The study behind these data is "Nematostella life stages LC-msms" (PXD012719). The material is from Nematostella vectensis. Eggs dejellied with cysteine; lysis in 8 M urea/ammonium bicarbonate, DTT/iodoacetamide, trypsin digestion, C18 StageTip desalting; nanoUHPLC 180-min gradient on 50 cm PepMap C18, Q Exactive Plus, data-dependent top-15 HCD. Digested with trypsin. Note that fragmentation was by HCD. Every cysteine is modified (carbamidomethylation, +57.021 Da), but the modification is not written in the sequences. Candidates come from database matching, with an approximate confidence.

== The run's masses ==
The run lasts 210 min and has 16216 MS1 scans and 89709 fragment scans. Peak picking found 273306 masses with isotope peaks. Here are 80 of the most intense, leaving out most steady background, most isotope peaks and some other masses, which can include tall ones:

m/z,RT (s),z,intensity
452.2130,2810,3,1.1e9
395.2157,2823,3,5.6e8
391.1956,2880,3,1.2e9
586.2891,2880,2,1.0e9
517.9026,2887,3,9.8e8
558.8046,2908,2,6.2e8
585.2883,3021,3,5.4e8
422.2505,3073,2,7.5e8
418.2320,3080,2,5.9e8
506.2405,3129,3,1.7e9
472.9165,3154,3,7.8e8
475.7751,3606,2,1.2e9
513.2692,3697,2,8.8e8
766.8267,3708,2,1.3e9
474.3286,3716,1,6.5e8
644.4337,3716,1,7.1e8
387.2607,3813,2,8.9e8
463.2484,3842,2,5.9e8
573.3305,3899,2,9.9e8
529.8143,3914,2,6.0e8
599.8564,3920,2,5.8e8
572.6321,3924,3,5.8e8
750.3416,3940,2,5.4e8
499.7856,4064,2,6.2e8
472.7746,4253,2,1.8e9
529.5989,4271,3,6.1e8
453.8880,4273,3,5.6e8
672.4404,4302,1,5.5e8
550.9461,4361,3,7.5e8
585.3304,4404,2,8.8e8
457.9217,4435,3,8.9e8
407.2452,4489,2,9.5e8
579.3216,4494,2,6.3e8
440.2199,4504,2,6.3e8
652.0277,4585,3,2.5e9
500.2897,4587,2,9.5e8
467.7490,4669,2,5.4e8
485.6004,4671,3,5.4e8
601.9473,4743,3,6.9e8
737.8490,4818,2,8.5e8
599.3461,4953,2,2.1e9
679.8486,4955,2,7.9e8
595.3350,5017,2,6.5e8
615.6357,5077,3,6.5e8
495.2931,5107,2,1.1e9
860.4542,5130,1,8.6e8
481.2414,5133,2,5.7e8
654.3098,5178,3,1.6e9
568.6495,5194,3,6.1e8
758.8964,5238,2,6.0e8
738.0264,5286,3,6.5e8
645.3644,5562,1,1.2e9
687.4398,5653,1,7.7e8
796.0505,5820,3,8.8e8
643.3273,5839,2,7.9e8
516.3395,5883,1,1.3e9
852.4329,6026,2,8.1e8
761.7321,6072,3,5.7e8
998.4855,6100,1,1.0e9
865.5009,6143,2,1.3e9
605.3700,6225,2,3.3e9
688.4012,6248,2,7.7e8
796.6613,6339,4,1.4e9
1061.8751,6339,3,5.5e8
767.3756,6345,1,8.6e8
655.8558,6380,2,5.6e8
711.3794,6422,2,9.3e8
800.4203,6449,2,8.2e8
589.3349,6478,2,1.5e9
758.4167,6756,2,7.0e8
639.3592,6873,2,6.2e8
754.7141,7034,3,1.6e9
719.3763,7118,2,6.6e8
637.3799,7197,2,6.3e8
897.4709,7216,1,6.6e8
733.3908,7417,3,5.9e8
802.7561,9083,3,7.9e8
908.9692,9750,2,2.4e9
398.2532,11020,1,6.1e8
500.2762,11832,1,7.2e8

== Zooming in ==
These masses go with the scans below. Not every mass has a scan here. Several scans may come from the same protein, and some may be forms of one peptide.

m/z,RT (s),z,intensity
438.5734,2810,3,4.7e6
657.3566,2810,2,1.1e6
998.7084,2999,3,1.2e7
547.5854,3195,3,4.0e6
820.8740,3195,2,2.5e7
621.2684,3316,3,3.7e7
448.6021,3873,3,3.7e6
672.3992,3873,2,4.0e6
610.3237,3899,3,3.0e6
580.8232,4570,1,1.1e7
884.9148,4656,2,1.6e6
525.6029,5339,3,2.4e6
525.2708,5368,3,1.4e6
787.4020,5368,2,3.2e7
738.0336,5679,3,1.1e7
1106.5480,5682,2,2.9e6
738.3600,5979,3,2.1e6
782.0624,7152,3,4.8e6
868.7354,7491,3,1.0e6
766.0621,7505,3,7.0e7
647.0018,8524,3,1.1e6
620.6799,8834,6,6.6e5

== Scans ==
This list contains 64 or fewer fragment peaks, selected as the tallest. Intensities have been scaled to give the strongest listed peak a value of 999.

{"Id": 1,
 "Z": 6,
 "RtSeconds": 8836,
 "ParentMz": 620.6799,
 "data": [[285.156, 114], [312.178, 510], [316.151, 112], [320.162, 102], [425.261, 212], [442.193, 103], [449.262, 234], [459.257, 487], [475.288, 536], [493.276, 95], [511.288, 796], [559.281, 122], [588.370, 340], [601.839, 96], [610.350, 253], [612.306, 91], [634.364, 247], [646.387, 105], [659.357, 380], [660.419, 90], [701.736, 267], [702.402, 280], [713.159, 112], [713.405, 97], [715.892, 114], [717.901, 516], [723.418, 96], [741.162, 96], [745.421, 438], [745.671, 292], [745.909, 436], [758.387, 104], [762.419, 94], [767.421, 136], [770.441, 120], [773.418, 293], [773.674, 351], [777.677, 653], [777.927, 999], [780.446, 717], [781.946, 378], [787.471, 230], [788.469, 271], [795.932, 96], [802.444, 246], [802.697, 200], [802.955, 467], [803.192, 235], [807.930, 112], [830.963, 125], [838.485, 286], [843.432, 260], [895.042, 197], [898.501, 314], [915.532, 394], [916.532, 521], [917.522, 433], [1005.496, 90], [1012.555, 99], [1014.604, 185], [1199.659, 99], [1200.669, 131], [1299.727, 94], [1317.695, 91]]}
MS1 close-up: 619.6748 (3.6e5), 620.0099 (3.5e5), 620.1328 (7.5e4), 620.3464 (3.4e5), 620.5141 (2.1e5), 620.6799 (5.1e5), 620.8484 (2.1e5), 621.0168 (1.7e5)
Peak labels: none
Candidates, best first: unassigned

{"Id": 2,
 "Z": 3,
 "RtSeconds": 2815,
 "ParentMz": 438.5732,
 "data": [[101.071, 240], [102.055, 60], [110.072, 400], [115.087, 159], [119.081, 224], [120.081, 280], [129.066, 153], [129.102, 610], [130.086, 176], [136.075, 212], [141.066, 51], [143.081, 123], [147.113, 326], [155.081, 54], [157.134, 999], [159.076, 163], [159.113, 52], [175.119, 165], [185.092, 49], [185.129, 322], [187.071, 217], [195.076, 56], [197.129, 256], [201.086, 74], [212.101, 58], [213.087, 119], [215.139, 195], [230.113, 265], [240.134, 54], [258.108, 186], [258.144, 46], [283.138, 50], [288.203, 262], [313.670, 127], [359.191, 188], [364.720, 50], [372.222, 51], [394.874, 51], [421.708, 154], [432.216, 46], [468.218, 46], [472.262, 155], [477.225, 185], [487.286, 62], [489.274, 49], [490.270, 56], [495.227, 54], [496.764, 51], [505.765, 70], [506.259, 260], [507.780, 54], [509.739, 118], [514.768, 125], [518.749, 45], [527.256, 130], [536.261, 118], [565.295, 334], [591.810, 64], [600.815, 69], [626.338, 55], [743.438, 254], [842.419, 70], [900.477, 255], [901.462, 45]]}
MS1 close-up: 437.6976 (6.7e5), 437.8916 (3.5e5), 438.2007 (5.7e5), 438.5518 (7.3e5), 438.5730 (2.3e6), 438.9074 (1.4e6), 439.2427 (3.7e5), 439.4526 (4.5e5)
Peak labels:
| m/z | ion |
|---|---|
| 147.113 | y1 |
| 359.191 | y3 |
| 487.286 | y4 |
| 364.720 | y6(2+) |
| 900.477 | y8 |
| 514.768 | y9(2+) |
| 565.295 | y10(2+) |
| 600.815 | y11(2+) |
| 185.129 | b2 |
| 129.102 | y1-H2O |
| 130.086 | y1-NH3 |
| 505.765 | y9-H2O(2+) |
| 506.259 | y9-NH3(2+) |
| 591.810 | y11-H2O(2+) |
| 157.134 | a2 |
| 101.071 | immonium Q |
Candidates, best first:
* IATQGDLQKPDK [99%]

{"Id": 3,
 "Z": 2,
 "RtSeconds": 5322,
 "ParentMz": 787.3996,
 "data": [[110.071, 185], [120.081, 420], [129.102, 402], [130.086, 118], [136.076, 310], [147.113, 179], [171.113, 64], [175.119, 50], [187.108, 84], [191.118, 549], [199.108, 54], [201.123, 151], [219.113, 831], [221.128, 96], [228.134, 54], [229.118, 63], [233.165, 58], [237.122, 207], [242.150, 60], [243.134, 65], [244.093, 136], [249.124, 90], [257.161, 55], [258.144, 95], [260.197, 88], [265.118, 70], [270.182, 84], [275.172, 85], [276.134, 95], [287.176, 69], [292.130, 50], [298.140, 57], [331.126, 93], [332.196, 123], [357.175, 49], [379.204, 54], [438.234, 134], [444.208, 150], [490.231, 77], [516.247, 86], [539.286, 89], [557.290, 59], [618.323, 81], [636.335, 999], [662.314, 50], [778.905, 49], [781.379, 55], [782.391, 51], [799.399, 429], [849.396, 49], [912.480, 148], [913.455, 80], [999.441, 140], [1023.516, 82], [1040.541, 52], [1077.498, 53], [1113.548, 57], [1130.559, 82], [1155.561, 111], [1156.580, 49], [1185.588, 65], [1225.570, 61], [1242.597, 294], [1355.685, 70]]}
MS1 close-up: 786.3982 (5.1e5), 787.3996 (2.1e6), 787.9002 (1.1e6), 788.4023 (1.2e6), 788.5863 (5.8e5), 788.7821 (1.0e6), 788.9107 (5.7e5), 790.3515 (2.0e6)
Peak labels:
| m/z | ion |
|---|---|
| 147.113 | y1 |
| 275.172 | y2 |
| 438.234 | y3 |
| 539.286 | y4 |
| 636.335 | y5 |
| 799.399 | y6 |
| 912.480 | y7 |
| 1040.541 | y8 |
| 1155.561 | y9 |
| 1242.597 | y10 |
| 1355.685 | y11 |
| 219.113 | b2 |
| 332.196 | b3 |
| 662.314 | b6 |
| 129.102 | y1-H2O |
| 130.086 | y1-NH3 |
| 257.161 | y2-H2O |
| 258.144 | y2-NH3 |
| 618.323 | y5-H2O |
| 1023.516 | y8-NH3 |
| 1225.570 | y10-NH3 |
| 516.247 | b5-H2O |
| 191.118 | a2 |
| 171.113 | PT-CO internal |
| 199.108 | PT internal |
| 201.123 | IS internal |
| 237.122 | TY-CO internal |
| 242.150 | QL internal |
| 244.093 | DQ internal |
| 265.118 | TY internal |
| 292.130 | YQ internal |
| 331.126 | SDQ internal |
| 357.175 | DQL internal |
| 444.208 | ISDQ internal |
| 490.231 | PTYQ internal |
| 120.081 | immonium F |
| 136.076 | immonium Y |
Candidates, best first:
* AFISDQLYPTYQK [99%]

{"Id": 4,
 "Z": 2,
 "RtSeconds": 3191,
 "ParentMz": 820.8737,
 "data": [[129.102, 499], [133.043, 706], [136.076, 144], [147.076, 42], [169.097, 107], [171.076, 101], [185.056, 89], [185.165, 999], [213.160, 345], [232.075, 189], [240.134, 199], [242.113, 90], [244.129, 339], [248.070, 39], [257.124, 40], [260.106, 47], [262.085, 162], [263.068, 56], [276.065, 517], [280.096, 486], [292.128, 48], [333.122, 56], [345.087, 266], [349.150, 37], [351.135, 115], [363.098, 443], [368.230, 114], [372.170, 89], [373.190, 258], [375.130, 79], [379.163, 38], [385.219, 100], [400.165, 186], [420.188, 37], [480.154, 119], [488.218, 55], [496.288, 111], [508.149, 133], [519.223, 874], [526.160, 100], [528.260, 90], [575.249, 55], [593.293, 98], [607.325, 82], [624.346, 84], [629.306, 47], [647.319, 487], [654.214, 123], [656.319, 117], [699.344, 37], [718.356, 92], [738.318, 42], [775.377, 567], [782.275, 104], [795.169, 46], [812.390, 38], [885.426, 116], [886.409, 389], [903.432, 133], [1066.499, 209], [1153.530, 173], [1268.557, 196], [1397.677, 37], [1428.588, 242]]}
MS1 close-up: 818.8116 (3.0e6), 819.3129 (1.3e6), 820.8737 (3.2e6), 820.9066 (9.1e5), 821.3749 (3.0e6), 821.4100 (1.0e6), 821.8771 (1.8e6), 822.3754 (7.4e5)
Peak labels:
| m/z | ion |
|---|---|
| 280.096 | y2 |
| 351.135 | y3 |
| 519.223 | y5 |
| 647.319 | y6 |
| 718.356 | y7 |
| 775.377 | y8 |
| 903.432 | y9 |
| 1066.499 | y10 |
| 1153.530 | y11 |
| 1268.557 | y12 |
| 1428.588 | y13 |
| 213.160 | b2 |
| 373.190 | b3 |
| 488.218 | b4 |
| 575.249 | b5 |
| 738.318 | b6 |
| 262.085 | y2-H2O |
| 333.122 | y3-H2O |
| 629.306 | y6-H2O |
| 885.426 | y9-H2O |
| 886.409 | y9-NH3 |
| 185.165 | a2 |
| 169.097 | PA internal |
| 232.075 | AC internal |
| 240.134 | PAA internal |
| 248.070 | CD-CO internal |
| 257.124 | QGA internal |
| 260.106 | VC internal |
| 276.065 | CD internal |
| 292.128 | YQ internal |
| 345.087 | CDS-H2O internal |
| 349.150 | YQG internal |
| 363.098 | CDS internal |
| 368.230 | AKPA internal |
| 375.130 | VCD internal |
| 379.163 | SYQ internal |
| 385.219 | QGAK internal |
| 400.165 | PAAC internal |
| 420.188 | YQGA internal |
| 526.160 | CDSY internal |
| 133.043 | immonium C(cam) |
| 136.076 | immonium Y |
Candidates, best first:
* LVCDSYQGAKPAACT [99%]

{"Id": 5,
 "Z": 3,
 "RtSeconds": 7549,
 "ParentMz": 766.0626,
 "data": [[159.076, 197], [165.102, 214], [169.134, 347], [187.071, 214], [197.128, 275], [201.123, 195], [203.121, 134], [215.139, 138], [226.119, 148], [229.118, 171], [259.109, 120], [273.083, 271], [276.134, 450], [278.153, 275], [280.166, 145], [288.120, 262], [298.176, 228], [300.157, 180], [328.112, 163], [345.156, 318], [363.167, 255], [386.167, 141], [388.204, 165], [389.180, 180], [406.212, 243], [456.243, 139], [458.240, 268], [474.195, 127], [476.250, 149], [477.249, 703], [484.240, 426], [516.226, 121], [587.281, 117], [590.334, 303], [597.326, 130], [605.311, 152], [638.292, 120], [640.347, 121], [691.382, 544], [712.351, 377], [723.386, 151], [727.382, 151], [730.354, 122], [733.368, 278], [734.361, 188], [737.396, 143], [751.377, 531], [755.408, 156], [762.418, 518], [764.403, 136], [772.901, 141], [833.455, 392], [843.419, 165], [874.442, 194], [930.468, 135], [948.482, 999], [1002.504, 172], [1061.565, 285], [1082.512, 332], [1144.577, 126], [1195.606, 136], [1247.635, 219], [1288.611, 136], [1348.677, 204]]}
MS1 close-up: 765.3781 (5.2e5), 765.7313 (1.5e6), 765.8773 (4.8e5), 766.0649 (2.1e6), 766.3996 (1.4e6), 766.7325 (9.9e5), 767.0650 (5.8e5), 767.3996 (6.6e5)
Peak labels:
| m/z | ion |
|---|---|
| 278.153 | y2 |
| 406.212 | y3 |
| 477.249 | y4 |
| 590.334 | y5 |
| 691.382 | y6 |
| 762.418 | y7 |
| 833.455 | y8 |
| 948.482 | y9 |
| 1061.565 | y10 |
| 1247.635 | y12 |
| 1348.677 | y13 |
| 772.901 | y15(2+) |
| 276.134 | b2 |
| 363.167 | b3 |
| 638.292 | b6 |
| 751.377 | b7 |
| 388.204 | y3-H2O |
| 259.109 | b2-NH3 |
| 345.156 | b3-H2O |
| 733.368 | b7-H2O |
| 930.468 | b9-NH3 |
| 723.386 | a7 |
| 159.076 | TG internal |
| 169.134 | PV-CO internal |
| 187.071 | GE internal |
| 197.128 | PV internal |
| 201.123 | VT internal |
| 215.139 | TI internal |
| 229.118 | ID internal |
| 280.166 | PVT-H2O internal |
| 288.120 | TGE internal |
| 298.176 | PVT internal |
| 300.157 | GEI internal |
| 484.240 | PVTGE internal |
| 597.326 | PVTGEI internal |
Candidates, best first:
* FQSFAGLPVTGEIDAATIAQMK via the M+1 peak [90%]

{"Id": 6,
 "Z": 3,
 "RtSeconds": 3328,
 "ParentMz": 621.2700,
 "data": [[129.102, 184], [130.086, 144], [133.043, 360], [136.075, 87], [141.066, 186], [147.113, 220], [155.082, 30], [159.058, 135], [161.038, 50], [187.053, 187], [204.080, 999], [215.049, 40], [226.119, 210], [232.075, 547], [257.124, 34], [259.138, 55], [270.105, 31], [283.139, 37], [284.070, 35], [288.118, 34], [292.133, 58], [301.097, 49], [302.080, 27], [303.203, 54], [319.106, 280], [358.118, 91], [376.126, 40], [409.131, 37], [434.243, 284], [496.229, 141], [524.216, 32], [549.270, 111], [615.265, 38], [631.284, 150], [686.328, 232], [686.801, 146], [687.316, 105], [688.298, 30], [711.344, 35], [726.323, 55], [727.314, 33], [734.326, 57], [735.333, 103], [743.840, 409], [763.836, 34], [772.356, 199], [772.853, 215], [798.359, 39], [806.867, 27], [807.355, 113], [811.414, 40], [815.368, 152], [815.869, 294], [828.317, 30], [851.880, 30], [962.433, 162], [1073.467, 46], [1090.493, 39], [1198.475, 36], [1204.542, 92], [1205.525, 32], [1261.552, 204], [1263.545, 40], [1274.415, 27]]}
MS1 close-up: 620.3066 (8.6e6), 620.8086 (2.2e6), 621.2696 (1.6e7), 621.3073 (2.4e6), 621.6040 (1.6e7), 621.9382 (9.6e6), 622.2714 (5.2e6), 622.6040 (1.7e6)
Peak labels:
| m/z | ion |
|---|---|
| 147.113 | y1 |
| 303.203 | y3 |
| 434.243 | y4 |
| 549.270 | y5 |
| 686.328 | y6 |
| 815.368 | y7 |
| 962.433 | y8 |
| 1090.493 | y9 |
| 1204.542 | y10 |
| 1261.552 | y11 |
| 631.284 | y11(2+) |
| 743.840 | y13(2+) |
| 772.356 | y14(2+) |
| 815.869 | y15(2+) |
| 232.075 | b2 |
| 319.106 | b3 |
| 376.126 | b4 |
| 129.102 | y1-H2O |
| 130.086 | y1-NH3 |
| 1073.467 | y9-NH3 |
| 686.801 | y12-NH3(2+) |
| 735.333 | y13-NH3(2+) |
| 763.836 | y14-NH3(2+) |
| 806.867 | y15-H2O(2+) |
| 807.355 | y15-NH3(2+) |
| 301.097 | b3-H2O |
| 358.118 | b4-H2O |
| 133.043 | a1 |
| 204.080 | a2 |
| 615.265 | p-H2O(3+) |
| 155.082 | GP internal |
| 226.119 | PQ internal |
| 283.139 | GPQ internal |
| 772.853 | y14(2+) iso1 |
Candidates, best first:
* CASGPQGNQFEHDMGVK [99%]

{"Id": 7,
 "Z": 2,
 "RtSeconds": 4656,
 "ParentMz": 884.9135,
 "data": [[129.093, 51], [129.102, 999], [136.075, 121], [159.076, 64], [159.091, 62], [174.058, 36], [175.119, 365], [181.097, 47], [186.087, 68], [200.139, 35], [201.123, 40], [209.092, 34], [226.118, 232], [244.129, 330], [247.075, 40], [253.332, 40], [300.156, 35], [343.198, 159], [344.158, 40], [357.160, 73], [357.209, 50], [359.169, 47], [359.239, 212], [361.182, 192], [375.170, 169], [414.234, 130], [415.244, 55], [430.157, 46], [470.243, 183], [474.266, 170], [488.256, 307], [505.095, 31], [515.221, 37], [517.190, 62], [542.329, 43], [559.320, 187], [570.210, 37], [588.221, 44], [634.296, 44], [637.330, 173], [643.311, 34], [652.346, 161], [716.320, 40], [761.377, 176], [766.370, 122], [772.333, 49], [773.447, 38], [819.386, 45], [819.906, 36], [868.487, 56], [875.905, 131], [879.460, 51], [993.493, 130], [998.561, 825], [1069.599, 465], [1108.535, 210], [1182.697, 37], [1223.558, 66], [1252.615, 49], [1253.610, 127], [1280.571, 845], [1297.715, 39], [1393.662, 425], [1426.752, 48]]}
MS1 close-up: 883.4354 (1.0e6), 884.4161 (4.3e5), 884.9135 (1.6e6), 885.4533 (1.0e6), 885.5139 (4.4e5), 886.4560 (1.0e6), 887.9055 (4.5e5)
Peak labels:
| m/z | ion |
|---|---|
| 175.119 | y1 |
| 361.182 | y3 |
| 474.266 | y4 |
| 637.330 | y5 |
| 766.370 | y6 |
| 879.460 | y7 |
| 993.493 | y8 |
| 1108.535 | y9 |
| 1223.558 | y10 |
| 1280.571 | y11 |
| 1393.662 | y12 |
| 761.377 | y13(2+) |
| 247.075 | b2 |
| 375.170 | b3 |
| 488.256 | b4 |
| 344.158 | y3-NH3 |
| 357.160 | b3-H2O |
| 470.243 | b4-H2O |
| 875.905 | p-NH3(2+) |
| 244.129 | DK internal |
| 300.156 | LGE internal |
| 414.234 | DKLG internal |
| 136.075 | immonium Y |
Candidates, best first:
* MDKLGDDNLEYLGER via the M+1 peak [99%]

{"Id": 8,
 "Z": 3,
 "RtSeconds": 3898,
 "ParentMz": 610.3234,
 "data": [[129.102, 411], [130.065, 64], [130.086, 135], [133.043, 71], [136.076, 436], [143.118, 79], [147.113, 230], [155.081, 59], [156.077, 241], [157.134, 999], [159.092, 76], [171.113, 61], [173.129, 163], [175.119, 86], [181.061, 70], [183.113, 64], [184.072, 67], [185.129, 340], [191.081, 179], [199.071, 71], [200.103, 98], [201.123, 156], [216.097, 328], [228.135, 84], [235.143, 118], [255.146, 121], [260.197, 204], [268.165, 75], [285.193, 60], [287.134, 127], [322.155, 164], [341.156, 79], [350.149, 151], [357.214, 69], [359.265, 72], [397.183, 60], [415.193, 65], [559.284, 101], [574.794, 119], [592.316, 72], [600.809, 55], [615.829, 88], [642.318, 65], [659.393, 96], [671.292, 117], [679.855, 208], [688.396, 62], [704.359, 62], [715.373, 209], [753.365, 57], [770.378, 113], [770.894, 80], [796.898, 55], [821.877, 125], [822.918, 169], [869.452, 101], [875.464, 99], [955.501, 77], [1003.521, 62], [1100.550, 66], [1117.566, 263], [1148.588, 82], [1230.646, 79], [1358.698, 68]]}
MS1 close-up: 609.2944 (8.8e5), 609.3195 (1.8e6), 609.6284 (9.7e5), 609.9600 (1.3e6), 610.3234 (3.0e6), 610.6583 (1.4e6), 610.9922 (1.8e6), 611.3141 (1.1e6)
Peak labels:
| m/z | ion |
|---|---|
| 147.113 | y1 |
| 260.197 | y2 |
| 359.265 | y3 |
| 659.393 | y5 |
| 875.464 | y7 |
| 1003.521 | y8 |
| 1117.566 | y9 |
| 559.284 | y9(2+) |
| 1230.646 | y10 |
| 615.829 | y10(2+) |
| 1358.698 | y12 |
| 679.855 | y12(2+) |
| 715.373 | y13(2+) |
| 822.918 | y15(2+) |
| 185.129 | b2 |
| 129.102 | y1-H2O |
| 130.086 | y1-NH3 |
| 1100.550 | y9-NH3 |
| 770.894 | y14-NH3(2+) |
| 157.134 | a2 |
| 173.129 | IS-CO internal |
| 183.113 | IS-H2O internal |
| 200.103 | QA internal |
| 201.123 | IS internal |
| 216.097 | SQ internal |
| 228.135 | IN internal |
| 287.134 | SQA internal |
| 136.076 | immonium Y |
Candidates, best first:
* AISQAGAINQTDHYVLK [99%]

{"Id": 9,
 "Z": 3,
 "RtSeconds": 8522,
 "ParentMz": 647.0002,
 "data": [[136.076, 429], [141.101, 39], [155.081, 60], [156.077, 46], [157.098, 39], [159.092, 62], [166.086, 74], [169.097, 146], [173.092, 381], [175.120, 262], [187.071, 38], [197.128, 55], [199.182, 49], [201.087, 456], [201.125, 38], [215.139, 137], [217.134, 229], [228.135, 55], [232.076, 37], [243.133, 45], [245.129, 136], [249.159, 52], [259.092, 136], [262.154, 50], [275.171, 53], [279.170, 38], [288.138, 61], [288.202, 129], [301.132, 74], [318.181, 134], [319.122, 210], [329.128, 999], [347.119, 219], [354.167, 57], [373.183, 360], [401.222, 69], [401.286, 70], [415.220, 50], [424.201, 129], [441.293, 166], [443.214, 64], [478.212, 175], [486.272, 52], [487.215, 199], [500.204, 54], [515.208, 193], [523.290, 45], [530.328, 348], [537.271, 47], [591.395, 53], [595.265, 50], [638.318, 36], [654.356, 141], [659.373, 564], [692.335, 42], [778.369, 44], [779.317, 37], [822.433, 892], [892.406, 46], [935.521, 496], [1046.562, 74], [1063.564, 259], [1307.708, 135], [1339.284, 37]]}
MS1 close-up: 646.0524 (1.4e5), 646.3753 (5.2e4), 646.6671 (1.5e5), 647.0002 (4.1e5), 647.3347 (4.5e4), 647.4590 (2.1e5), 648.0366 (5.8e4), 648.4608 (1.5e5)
Peak labels:
| m/z | ion |
|---|---|
| 175.120 | y1 |
| 288.202 | y2 |
| 401.286 | y3 |
| 530.328 | y4 |
| 659.373 | y5 |
| 822.433 | y6 |
| 935.521 | y7 |
| 1063.564 | y8 |
| 1307.708 | y10 |
| 654.356 | y10(2+) |
| 201.087 | b2 |
| 443.214 | b4 |
| 1046.562 | y8-NH3 |
| 523.290 | y8-H2O(2+) |
| 173.092 | a2 |
| 415.220 | a4 |
| 201.125 | IS internal |
| 215.139 | EI-CO internal |
| 217.134 | PF-CO internal |
| 243.133 | EI internal |
| 245.129 | PF internal |
| 259.092 | EE internal |
| 486.272 | PFQL internal |
| 136.076 | immonium Y |
Candidates, best first:
* AEEISTPFQLYEELIR via the M+1 peak [99%]

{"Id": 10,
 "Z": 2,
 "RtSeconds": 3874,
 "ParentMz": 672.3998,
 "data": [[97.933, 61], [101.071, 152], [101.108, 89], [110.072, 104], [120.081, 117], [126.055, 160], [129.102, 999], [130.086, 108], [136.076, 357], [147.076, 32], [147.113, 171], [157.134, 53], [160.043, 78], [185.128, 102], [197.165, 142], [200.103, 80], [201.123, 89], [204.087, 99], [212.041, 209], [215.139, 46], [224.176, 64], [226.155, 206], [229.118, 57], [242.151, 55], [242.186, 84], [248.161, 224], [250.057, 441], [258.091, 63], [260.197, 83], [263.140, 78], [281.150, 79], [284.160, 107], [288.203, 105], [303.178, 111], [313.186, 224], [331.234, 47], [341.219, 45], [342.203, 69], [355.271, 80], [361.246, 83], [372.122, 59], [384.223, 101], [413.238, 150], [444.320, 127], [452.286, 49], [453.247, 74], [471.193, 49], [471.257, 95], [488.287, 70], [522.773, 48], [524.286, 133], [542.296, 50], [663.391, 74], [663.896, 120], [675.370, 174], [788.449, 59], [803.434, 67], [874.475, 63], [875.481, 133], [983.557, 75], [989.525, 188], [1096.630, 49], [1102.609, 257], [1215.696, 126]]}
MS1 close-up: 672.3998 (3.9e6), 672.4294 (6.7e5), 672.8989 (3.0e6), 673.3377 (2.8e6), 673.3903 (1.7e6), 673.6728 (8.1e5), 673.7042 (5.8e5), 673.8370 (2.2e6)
Peak labels:
| m/z | ion |
|---|---|
| 147.113 | y1 |
| 248.161 | y2 |
| 361.246 | y3 |
| 675.370 | y6 |
| 788.449 | y7 |
| 875.481 | y8 |
| 989.525 | y9 |
| 1102.609 | y10 |
| 1215.696 | y11 |
| 242.186 | b2 |
| 355.271 | b3 |
| 983.557 | b9 |
| 1096.630 | b10 |
| 129.102 | y1-H2O |
| 130.086 | y1-NH3 |
| 224.176 | b2-H2O |
| 452.286 | b4-NH3 |
| 101.108 | a1 |
| 663.391 | p-H2O(2+) |
| 341.219 | LLN internal |
| 101.071 | immonium Q |
| 663.896 | p-H2O(2+) iso1 |
Candidates, best first:
* KLLNSIGQELTK [99%]

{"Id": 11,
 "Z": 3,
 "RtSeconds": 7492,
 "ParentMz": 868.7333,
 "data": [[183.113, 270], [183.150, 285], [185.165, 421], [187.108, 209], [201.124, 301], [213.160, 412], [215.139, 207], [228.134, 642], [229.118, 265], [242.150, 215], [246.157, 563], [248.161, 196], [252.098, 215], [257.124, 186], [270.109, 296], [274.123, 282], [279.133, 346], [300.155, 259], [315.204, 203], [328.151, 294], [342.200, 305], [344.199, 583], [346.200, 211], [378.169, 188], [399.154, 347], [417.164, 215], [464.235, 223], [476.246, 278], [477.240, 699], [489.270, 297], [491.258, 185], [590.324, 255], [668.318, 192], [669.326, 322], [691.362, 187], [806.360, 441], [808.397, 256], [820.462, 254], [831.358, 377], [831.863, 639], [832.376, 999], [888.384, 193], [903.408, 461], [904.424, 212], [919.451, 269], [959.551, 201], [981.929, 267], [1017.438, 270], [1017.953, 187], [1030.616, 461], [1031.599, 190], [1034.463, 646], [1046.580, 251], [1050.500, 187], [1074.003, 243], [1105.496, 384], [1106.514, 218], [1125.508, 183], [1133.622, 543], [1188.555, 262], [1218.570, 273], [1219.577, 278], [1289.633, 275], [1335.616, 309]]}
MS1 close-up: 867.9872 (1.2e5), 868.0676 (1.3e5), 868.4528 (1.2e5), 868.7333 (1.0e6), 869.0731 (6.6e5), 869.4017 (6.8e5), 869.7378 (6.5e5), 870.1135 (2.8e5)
Peak labels:
| m/z | ion |
|---|---|
| 669.326 | y6 |
| 832.376 | y7 |
| 903.408 | y8 |
| 1034.463 | y9 |
| 1105.496 | y10 |
| 1218.570 | y11 |
| 1289.633 | y12 |
| 417.164 | b4 |
| 831.358 | b8 |
| 1017.438 | y9-NH3 |
| 270.109 | b3-H2O |
| 399.154 | b4-H2O |
| 274.123 | AMA internal |
| 1219.577 | y11 iso1 |
Candidates, best first:
* (+42.01)-ASSEQQSADQQLALAMAYSNAYSK [90%]

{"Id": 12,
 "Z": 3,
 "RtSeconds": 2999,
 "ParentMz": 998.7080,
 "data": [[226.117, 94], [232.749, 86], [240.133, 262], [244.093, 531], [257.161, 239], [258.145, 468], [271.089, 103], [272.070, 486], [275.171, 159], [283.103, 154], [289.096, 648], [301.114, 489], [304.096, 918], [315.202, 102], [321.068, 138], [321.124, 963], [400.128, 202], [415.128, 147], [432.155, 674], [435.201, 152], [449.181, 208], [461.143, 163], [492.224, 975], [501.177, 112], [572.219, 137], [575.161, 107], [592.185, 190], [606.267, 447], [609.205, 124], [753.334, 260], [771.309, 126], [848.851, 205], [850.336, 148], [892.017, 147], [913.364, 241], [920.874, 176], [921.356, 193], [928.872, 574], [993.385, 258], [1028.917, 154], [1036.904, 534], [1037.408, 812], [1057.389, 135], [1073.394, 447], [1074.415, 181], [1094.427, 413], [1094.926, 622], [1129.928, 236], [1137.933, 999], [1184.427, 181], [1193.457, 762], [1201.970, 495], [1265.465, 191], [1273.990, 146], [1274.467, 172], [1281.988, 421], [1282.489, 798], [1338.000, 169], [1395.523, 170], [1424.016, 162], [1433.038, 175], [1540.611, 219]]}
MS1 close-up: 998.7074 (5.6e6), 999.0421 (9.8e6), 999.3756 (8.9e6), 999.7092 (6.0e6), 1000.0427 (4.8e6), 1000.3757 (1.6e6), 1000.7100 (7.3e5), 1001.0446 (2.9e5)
Peak labels:
| m/z | ion |
|---|---|
| 275.171 | y2 |
| 435.201 | y3 |
| 492.224 | y4 |
| 606.267 | y5 |
| 753.334 | y6 |
| 913.364 | y7 |
| 1073.394 | y8 |
| 1540.611 | y12 |
| 848.851 | y13(2+) |
| 928.872 | y14(2+) |
| 993.385 | y15(2+) |
| 1036.904 | y16(2+) |
| 1094.427 | y17(2+) |
| 1137.933 | y18(2+) |
| 1201.970 | y19(2+) |
| 1281.988 | y20(2+) |
| 304.096 | b3 |
| 432.155 | b4 |
| 592.185 | b5 |
| 257.161 | y2-H2O |
| 258.145 | y2-NH3 |
| 1184.427 | y9-NH3 |
| 1193.457 | y19-NH3(2+) |
| 415.128 | b4-NH3 |
| 575.161 | b5-NH3 |
| 244.093 | DQ internal |
| 289.096 | QC internal |
| 301.114 | GDQ internal |
| 321.068 | CC internal |
| 461.143 | GDQC internal |
| 1037.408 | y16(2+) iso1 |
| 1094.926 | y17(2+) iso1 |
| 1282.489 | y20(2+) iso1 |
Candidates, best first:
* MGDQCQSDSECRPNQQCCFNGCQK [75%]

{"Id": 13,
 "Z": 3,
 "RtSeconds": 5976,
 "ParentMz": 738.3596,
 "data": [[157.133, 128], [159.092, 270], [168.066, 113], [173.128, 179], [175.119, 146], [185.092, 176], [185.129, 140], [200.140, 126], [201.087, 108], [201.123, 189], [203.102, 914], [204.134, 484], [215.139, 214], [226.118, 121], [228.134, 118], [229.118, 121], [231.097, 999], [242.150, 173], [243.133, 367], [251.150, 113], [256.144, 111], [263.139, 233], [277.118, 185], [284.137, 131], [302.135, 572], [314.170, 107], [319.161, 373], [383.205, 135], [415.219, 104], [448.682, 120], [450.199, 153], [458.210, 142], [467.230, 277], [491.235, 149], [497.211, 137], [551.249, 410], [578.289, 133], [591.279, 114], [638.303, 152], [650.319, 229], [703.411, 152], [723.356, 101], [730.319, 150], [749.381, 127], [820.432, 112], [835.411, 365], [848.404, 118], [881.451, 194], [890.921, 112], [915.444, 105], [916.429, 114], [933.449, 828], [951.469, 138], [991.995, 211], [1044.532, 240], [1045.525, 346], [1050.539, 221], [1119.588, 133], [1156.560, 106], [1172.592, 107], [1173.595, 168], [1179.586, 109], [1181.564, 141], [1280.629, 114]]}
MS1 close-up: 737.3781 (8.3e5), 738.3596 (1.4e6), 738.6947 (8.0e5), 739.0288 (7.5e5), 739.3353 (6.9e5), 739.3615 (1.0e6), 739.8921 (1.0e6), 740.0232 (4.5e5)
Peak labels:
| m/z | ion |
|---|---|
| 204.134 | y2 |
| 319.161 | y3 |
| 450.199 | y4 |
| 551.249 | y5 |
| 650.319 | y6 |
| 933.449 | y8 |
| 467.230 | y8(2+) |
| 1179.586 | y10 |
| 835.411 | y14(2+) |
| 991.995 | y17(2+) |
| 231.097 | b2 |
| 302.135 | b3 |
| 415.219 | b4 |
| 1181.564 | b10 |
| 591.279 | b10(2+) |
| 1280.629 | b11 |
| 915.444 | y8-H2O |
| 916.429 | y8-NH3 |
| 890.921 | y15-H2O(2+) |
| 203.102 | a2 |
| 157.133 | AL-CO internal |
| 173.128 | VT-CO internal |
| 185.129 | AL internal |
| 201.087 | EA internal |
| 201.123 | VT internal |
| 215.139 | LE-CO internal |
| 226.118 | PQ internal |
| 243.133 | LE internal |
| 256.144 | PW-CO internal |
| 284.137 | PW internal |
| 314.170 | EAL internal |
| 383.205 | VPW internal |
| 491.235 | PQHQ internal |
| 638.303 | PQHQF internal |
| 730.319 | PWVTMN(+0.98) internal |
| 159.092 | immonium W |
Candidates, best first:
* TEALEPQHQFVPWVTMN(+0.98)GK [99%]

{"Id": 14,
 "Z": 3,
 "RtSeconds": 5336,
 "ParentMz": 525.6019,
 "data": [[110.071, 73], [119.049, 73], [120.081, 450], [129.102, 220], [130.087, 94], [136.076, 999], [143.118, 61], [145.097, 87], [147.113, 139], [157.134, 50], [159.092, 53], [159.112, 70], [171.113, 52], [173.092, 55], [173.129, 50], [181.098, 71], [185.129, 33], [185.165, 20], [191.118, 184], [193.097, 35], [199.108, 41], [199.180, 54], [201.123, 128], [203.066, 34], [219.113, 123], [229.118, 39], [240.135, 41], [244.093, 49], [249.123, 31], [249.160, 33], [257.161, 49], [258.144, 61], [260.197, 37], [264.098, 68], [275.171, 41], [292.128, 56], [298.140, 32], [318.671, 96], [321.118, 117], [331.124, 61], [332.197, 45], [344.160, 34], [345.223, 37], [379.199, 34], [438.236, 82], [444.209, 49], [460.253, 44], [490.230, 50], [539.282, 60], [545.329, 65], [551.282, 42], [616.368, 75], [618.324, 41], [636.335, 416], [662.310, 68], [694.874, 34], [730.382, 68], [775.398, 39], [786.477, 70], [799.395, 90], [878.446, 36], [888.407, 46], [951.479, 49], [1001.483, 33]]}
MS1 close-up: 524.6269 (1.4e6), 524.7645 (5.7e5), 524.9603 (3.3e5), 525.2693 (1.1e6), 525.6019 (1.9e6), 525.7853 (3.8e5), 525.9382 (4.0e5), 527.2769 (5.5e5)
Peak labels:
| m/z | ion |
|---|---|
| 147.113 | y1 |
| 275.171 | y2 |
| 438.236 | y3 |
| 539.282 | y4 |
| 636.335 | y5 |
| 318.671 | y5(2+) |
| 799.395 | y6 |
| 219.113 | b2 |
| 332.197 | b3 |
| 662.310 | b6 |
| 775.398 | b7 |
| 129.102 | y1-H2O |
| 130.087 | y1-NH3 |
| 257.161 | y2-H2O |
| 258.144 | y2-NH3 |
| 618.324 | y5-H2O |
| 191.118 | a2 |
| 171.113 | PT-CO internal |
| 173.129 | IS-CO internal |
| 181.098 | PT-H2O internal |
| 199.108 | PT internal |
| 201.123 | IS internal |
| 203.066 | SD internal |
| 244.093 | DQ internal |
| 292.128 | YQ internal |
| 331.124 | SDQ internal |
| 444.209 | ISDQ internal |
| 490.230 | PTYQ internal |
| 120.081 | immonium F |
| 136.076 | immonium Y |
Candidates, best first:
* AFISDQLYPTYQK via the M+1 peak [99%]

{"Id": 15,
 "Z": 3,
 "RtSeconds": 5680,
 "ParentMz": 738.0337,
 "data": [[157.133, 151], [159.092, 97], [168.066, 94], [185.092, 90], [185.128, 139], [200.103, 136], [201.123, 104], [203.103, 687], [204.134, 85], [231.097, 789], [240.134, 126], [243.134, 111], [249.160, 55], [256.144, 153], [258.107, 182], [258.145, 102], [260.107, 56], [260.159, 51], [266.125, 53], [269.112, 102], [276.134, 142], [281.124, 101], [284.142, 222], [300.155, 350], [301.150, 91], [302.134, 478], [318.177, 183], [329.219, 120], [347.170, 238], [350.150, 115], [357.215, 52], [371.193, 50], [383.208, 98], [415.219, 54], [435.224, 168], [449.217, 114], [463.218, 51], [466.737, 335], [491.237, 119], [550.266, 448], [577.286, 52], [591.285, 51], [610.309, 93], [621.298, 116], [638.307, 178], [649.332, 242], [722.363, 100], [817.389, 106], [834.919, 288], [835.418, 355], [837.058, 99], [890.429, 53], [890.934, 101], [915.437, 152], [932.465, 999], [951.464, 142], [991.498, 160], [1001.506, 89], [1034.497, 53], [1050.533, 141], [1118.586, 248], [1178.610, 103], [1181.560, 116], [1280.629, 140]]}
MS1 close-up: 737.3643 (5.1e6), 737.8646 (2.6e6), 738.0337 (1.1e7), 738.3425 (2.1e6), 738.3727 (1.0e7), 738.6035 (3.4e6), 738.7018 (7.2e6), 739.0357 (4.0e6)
Compared with scan 13, the neutral mass is about 0.98 Da lighter. Recurring here: that scan's b2, b3, b4, b10, b10(2+), b11 and y2. Shifted by that mass: that scan's y3 to 318.177, y4 to 449.217, y5 to 550.266, y6 to 649.332, y8 to 932.465.
Peak labels:
| m/z | ion |
|---|---|
| 204.134 | y2 |
| 318.177 | y3 |
| 449.217 | y4 |
| 550.266 | y5 |
| 649.332 | y6 |
| 835.418 | y7 |
| 932.465 | y8 |
| 466.737 | y8(2+) |
| 1178.610 | y10 |
| 722.363 | y12(2+) |
| 834.919 | y14(2+) |
| 991.498 | y17(2+) |
| 231.097 | b2 |
| 302.134 | b3 |
| 415.219 | b4 |
| 1034.497 | b9 |
| 1181.560 | b10 |
| 591.285 | b10(2+) |
| 1280.629 | b11 |
| 301.150 | y3-NH3 |
| 915.437 | y8-NH3 |
| 890.429 | y15-H2O(2+) |
| 890.934 | y15-NH3(2+) |
| 203.103 | a2 |
| 157.133 | AL-CO internal |
| 185.128 | AL internal |
| 201.123 | VT internal |
| 243.134 | LE internal |
| 256.144 | PW-CO internal |
| 266.125 | QH internal |
| 276.134 | QF internal |
| 284.142 | PW internal |
| 383.208 | VPW internal |
| 491.237 | PQHQ internal |
| 638.307 | PQHQF internal |
| 159.092 | immonium W |
Candidates, best first:
* TEALEPQHQFVPWVTMNGK [99%]

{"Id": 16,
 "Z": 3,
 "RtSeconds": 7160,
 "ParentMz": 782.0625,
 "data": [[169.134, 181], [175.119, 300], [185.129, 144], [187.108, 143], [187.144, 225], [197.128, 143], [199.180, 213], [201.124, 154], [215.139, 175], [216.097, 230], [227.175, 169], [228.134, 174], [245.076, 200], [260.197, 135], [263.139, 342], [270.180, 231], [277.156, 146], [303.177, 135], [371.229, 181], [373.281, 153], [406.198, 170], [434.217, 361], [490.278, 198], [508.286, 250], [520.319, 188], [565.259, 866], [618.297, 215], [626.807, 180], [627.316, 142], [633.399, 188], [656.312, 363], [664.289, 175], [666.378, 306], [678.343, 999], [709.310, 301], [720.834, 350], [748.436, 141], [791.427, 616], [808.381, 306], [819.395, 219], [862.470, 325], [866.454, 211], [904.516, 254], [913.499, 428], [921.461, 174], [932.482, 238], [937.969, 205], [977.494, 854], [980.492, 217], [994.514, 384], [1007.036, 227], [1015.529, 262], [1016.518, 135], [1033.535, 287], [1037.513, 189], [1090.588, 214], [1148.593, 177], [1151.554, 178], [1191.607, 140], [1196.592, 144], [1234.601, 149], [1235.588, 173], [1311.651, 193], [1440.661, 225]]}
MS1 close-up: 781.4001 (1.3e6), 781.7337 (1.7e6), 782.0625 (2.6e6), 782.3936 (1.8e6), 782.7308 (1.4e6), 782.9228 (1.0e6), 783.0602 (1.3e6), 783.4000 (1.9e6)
Peak labels:
| m/z | ion |
|---|---|
| 175.119 | y1 |
| 303.177 | y2 |
| 434.217 | y3 |
| 565.259 | y4 |
| 678.343 | y5 |
| 791.427 | y6 |
| 904.516 | y7 |
| 1311.651 | y10 |
| 819.395 | b7 |
| 932.482 | b8 |
| 1033.535 | b9 |
| 1196.592 | b10 |
| 656.312 | b11(2+) |
| 1440.661 | b12 |
| 720.834 | b12(2+) |
| 1015.529 | b9-H2O |
Candidates, best first:
* IPIHNEDLTYDELLLMMQR [99%]

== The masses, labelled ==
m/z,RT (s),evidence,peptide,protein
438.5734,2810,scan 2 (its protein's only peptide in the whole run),IATQGDLQKPDK,F5/8 type C domain-containing protein (A7S127) (rests on one peptide)
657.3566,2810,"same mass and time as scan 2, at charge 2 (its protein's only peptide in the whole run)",IATQGDLQKPDK,F5/8 type C domain-containing protein (A7S127) (rests on one peptide)
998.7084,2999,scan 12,MGDQCQSDSECRPNQQCCFNGCQK (uncertain),-
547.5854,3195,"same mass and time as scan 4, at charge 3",LVCDSYQGAKPAACT,Gamma-interferon-inducible lysosomal thiol reductase (A7SMR3)
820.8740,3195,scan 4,LVCDSYQGAKPAACT,Gamma-interferon-inducible lysosomal thiol reductase (A7SMR3)
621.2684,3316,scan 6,CASGPQGNQFEHDMGVK,Gamma-interferon-inducible lysosomal thiol reductase (A7SMR3)
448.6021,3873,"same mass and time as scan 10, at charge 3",KLLNSIGQELTK,DED domain-containing protein (A7SRY8)
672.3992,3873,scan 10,KLLNSIGQELTK,DED domain-containing protein (A7SRY8)
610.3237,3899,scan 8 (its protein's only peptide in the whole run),AISQAGAINQTDHYVLK,FGGY carbohydrate kinase domain-containing protein (A7RNK8) (rests on one peptide)
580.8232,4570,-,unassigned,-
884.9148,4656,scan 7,MDKLGDDNLEYLGER via the M+1 peak,DED domain-containing protein (A7SRY8)
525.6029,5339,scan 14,AFISDQLYPTYQK via the M+1 peak,Gamma-interferon-inducible lysosomal thiol reductase (A7SMR3)
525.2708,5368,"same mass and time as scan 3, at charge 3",AFISDQLYPTYQK,Gamma-interferon-inducible lysosomal thiol reductase (A7SMR3)
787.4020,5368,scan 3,AFISDQLYPTYQK,Gamma-interferon-inducible lysosomal thiol reductase (A7SMR3)
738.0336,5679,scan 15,TEALEPQHQFVPWVTMNGK,Gamma-interferon-inducible lysosomal thiol reductase (A7SMR3)
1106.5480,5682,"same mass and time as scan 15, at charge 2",TEALEPQHQFVPWVTMNGK,Gamma-interferon-inducible lysosomal thiol reductase (A7SMR3)
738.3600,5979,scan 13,TEALEPQHQFVPWVTMN(+0.98)GK,Gamma-interferon-inducible lysosomal thiol reductase (A7SMR3)
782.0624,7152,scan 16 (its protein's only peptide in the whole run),IPIHNEDLTYDELLLMMQR,PB1 domain-containing protein (A7S2N3) (rests on one peptide)
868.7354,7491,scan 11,(+42.01)-ASSEQQSADQQLALAMAYSNAYSK,RRM domain-containing protein (A7RSW7)
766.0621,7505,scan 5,FQSFAGLPVTGEIDAATIAQMK via the M+1 peak,Peptidase metallopeptidase domain-containing protein (A7SCE7)
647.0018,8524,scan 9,AEEISTPFQLYEELIR via the M+1 peak,DED domain-containing protein (A7SRY8)
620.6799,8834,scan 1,unassigned,-

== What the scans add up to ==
- Scans 3, 4, 6, 13, 14 and 15: 4 peptides of Gamma-interferon-inducible lysosomal thiol reductase (NEMVEDRAFT_v1g246231, A7SMR3). These scans cover residues 42-54, 145-180 and 196-210 of its 224 residues.
- Scans 7, 9 and 10: 3 peptides of DED domain-containing protein (NEMVEDRAFT_v1g216516, A7SRY8). These scans cover residues 6-17 and 36-66 of its 117 residues.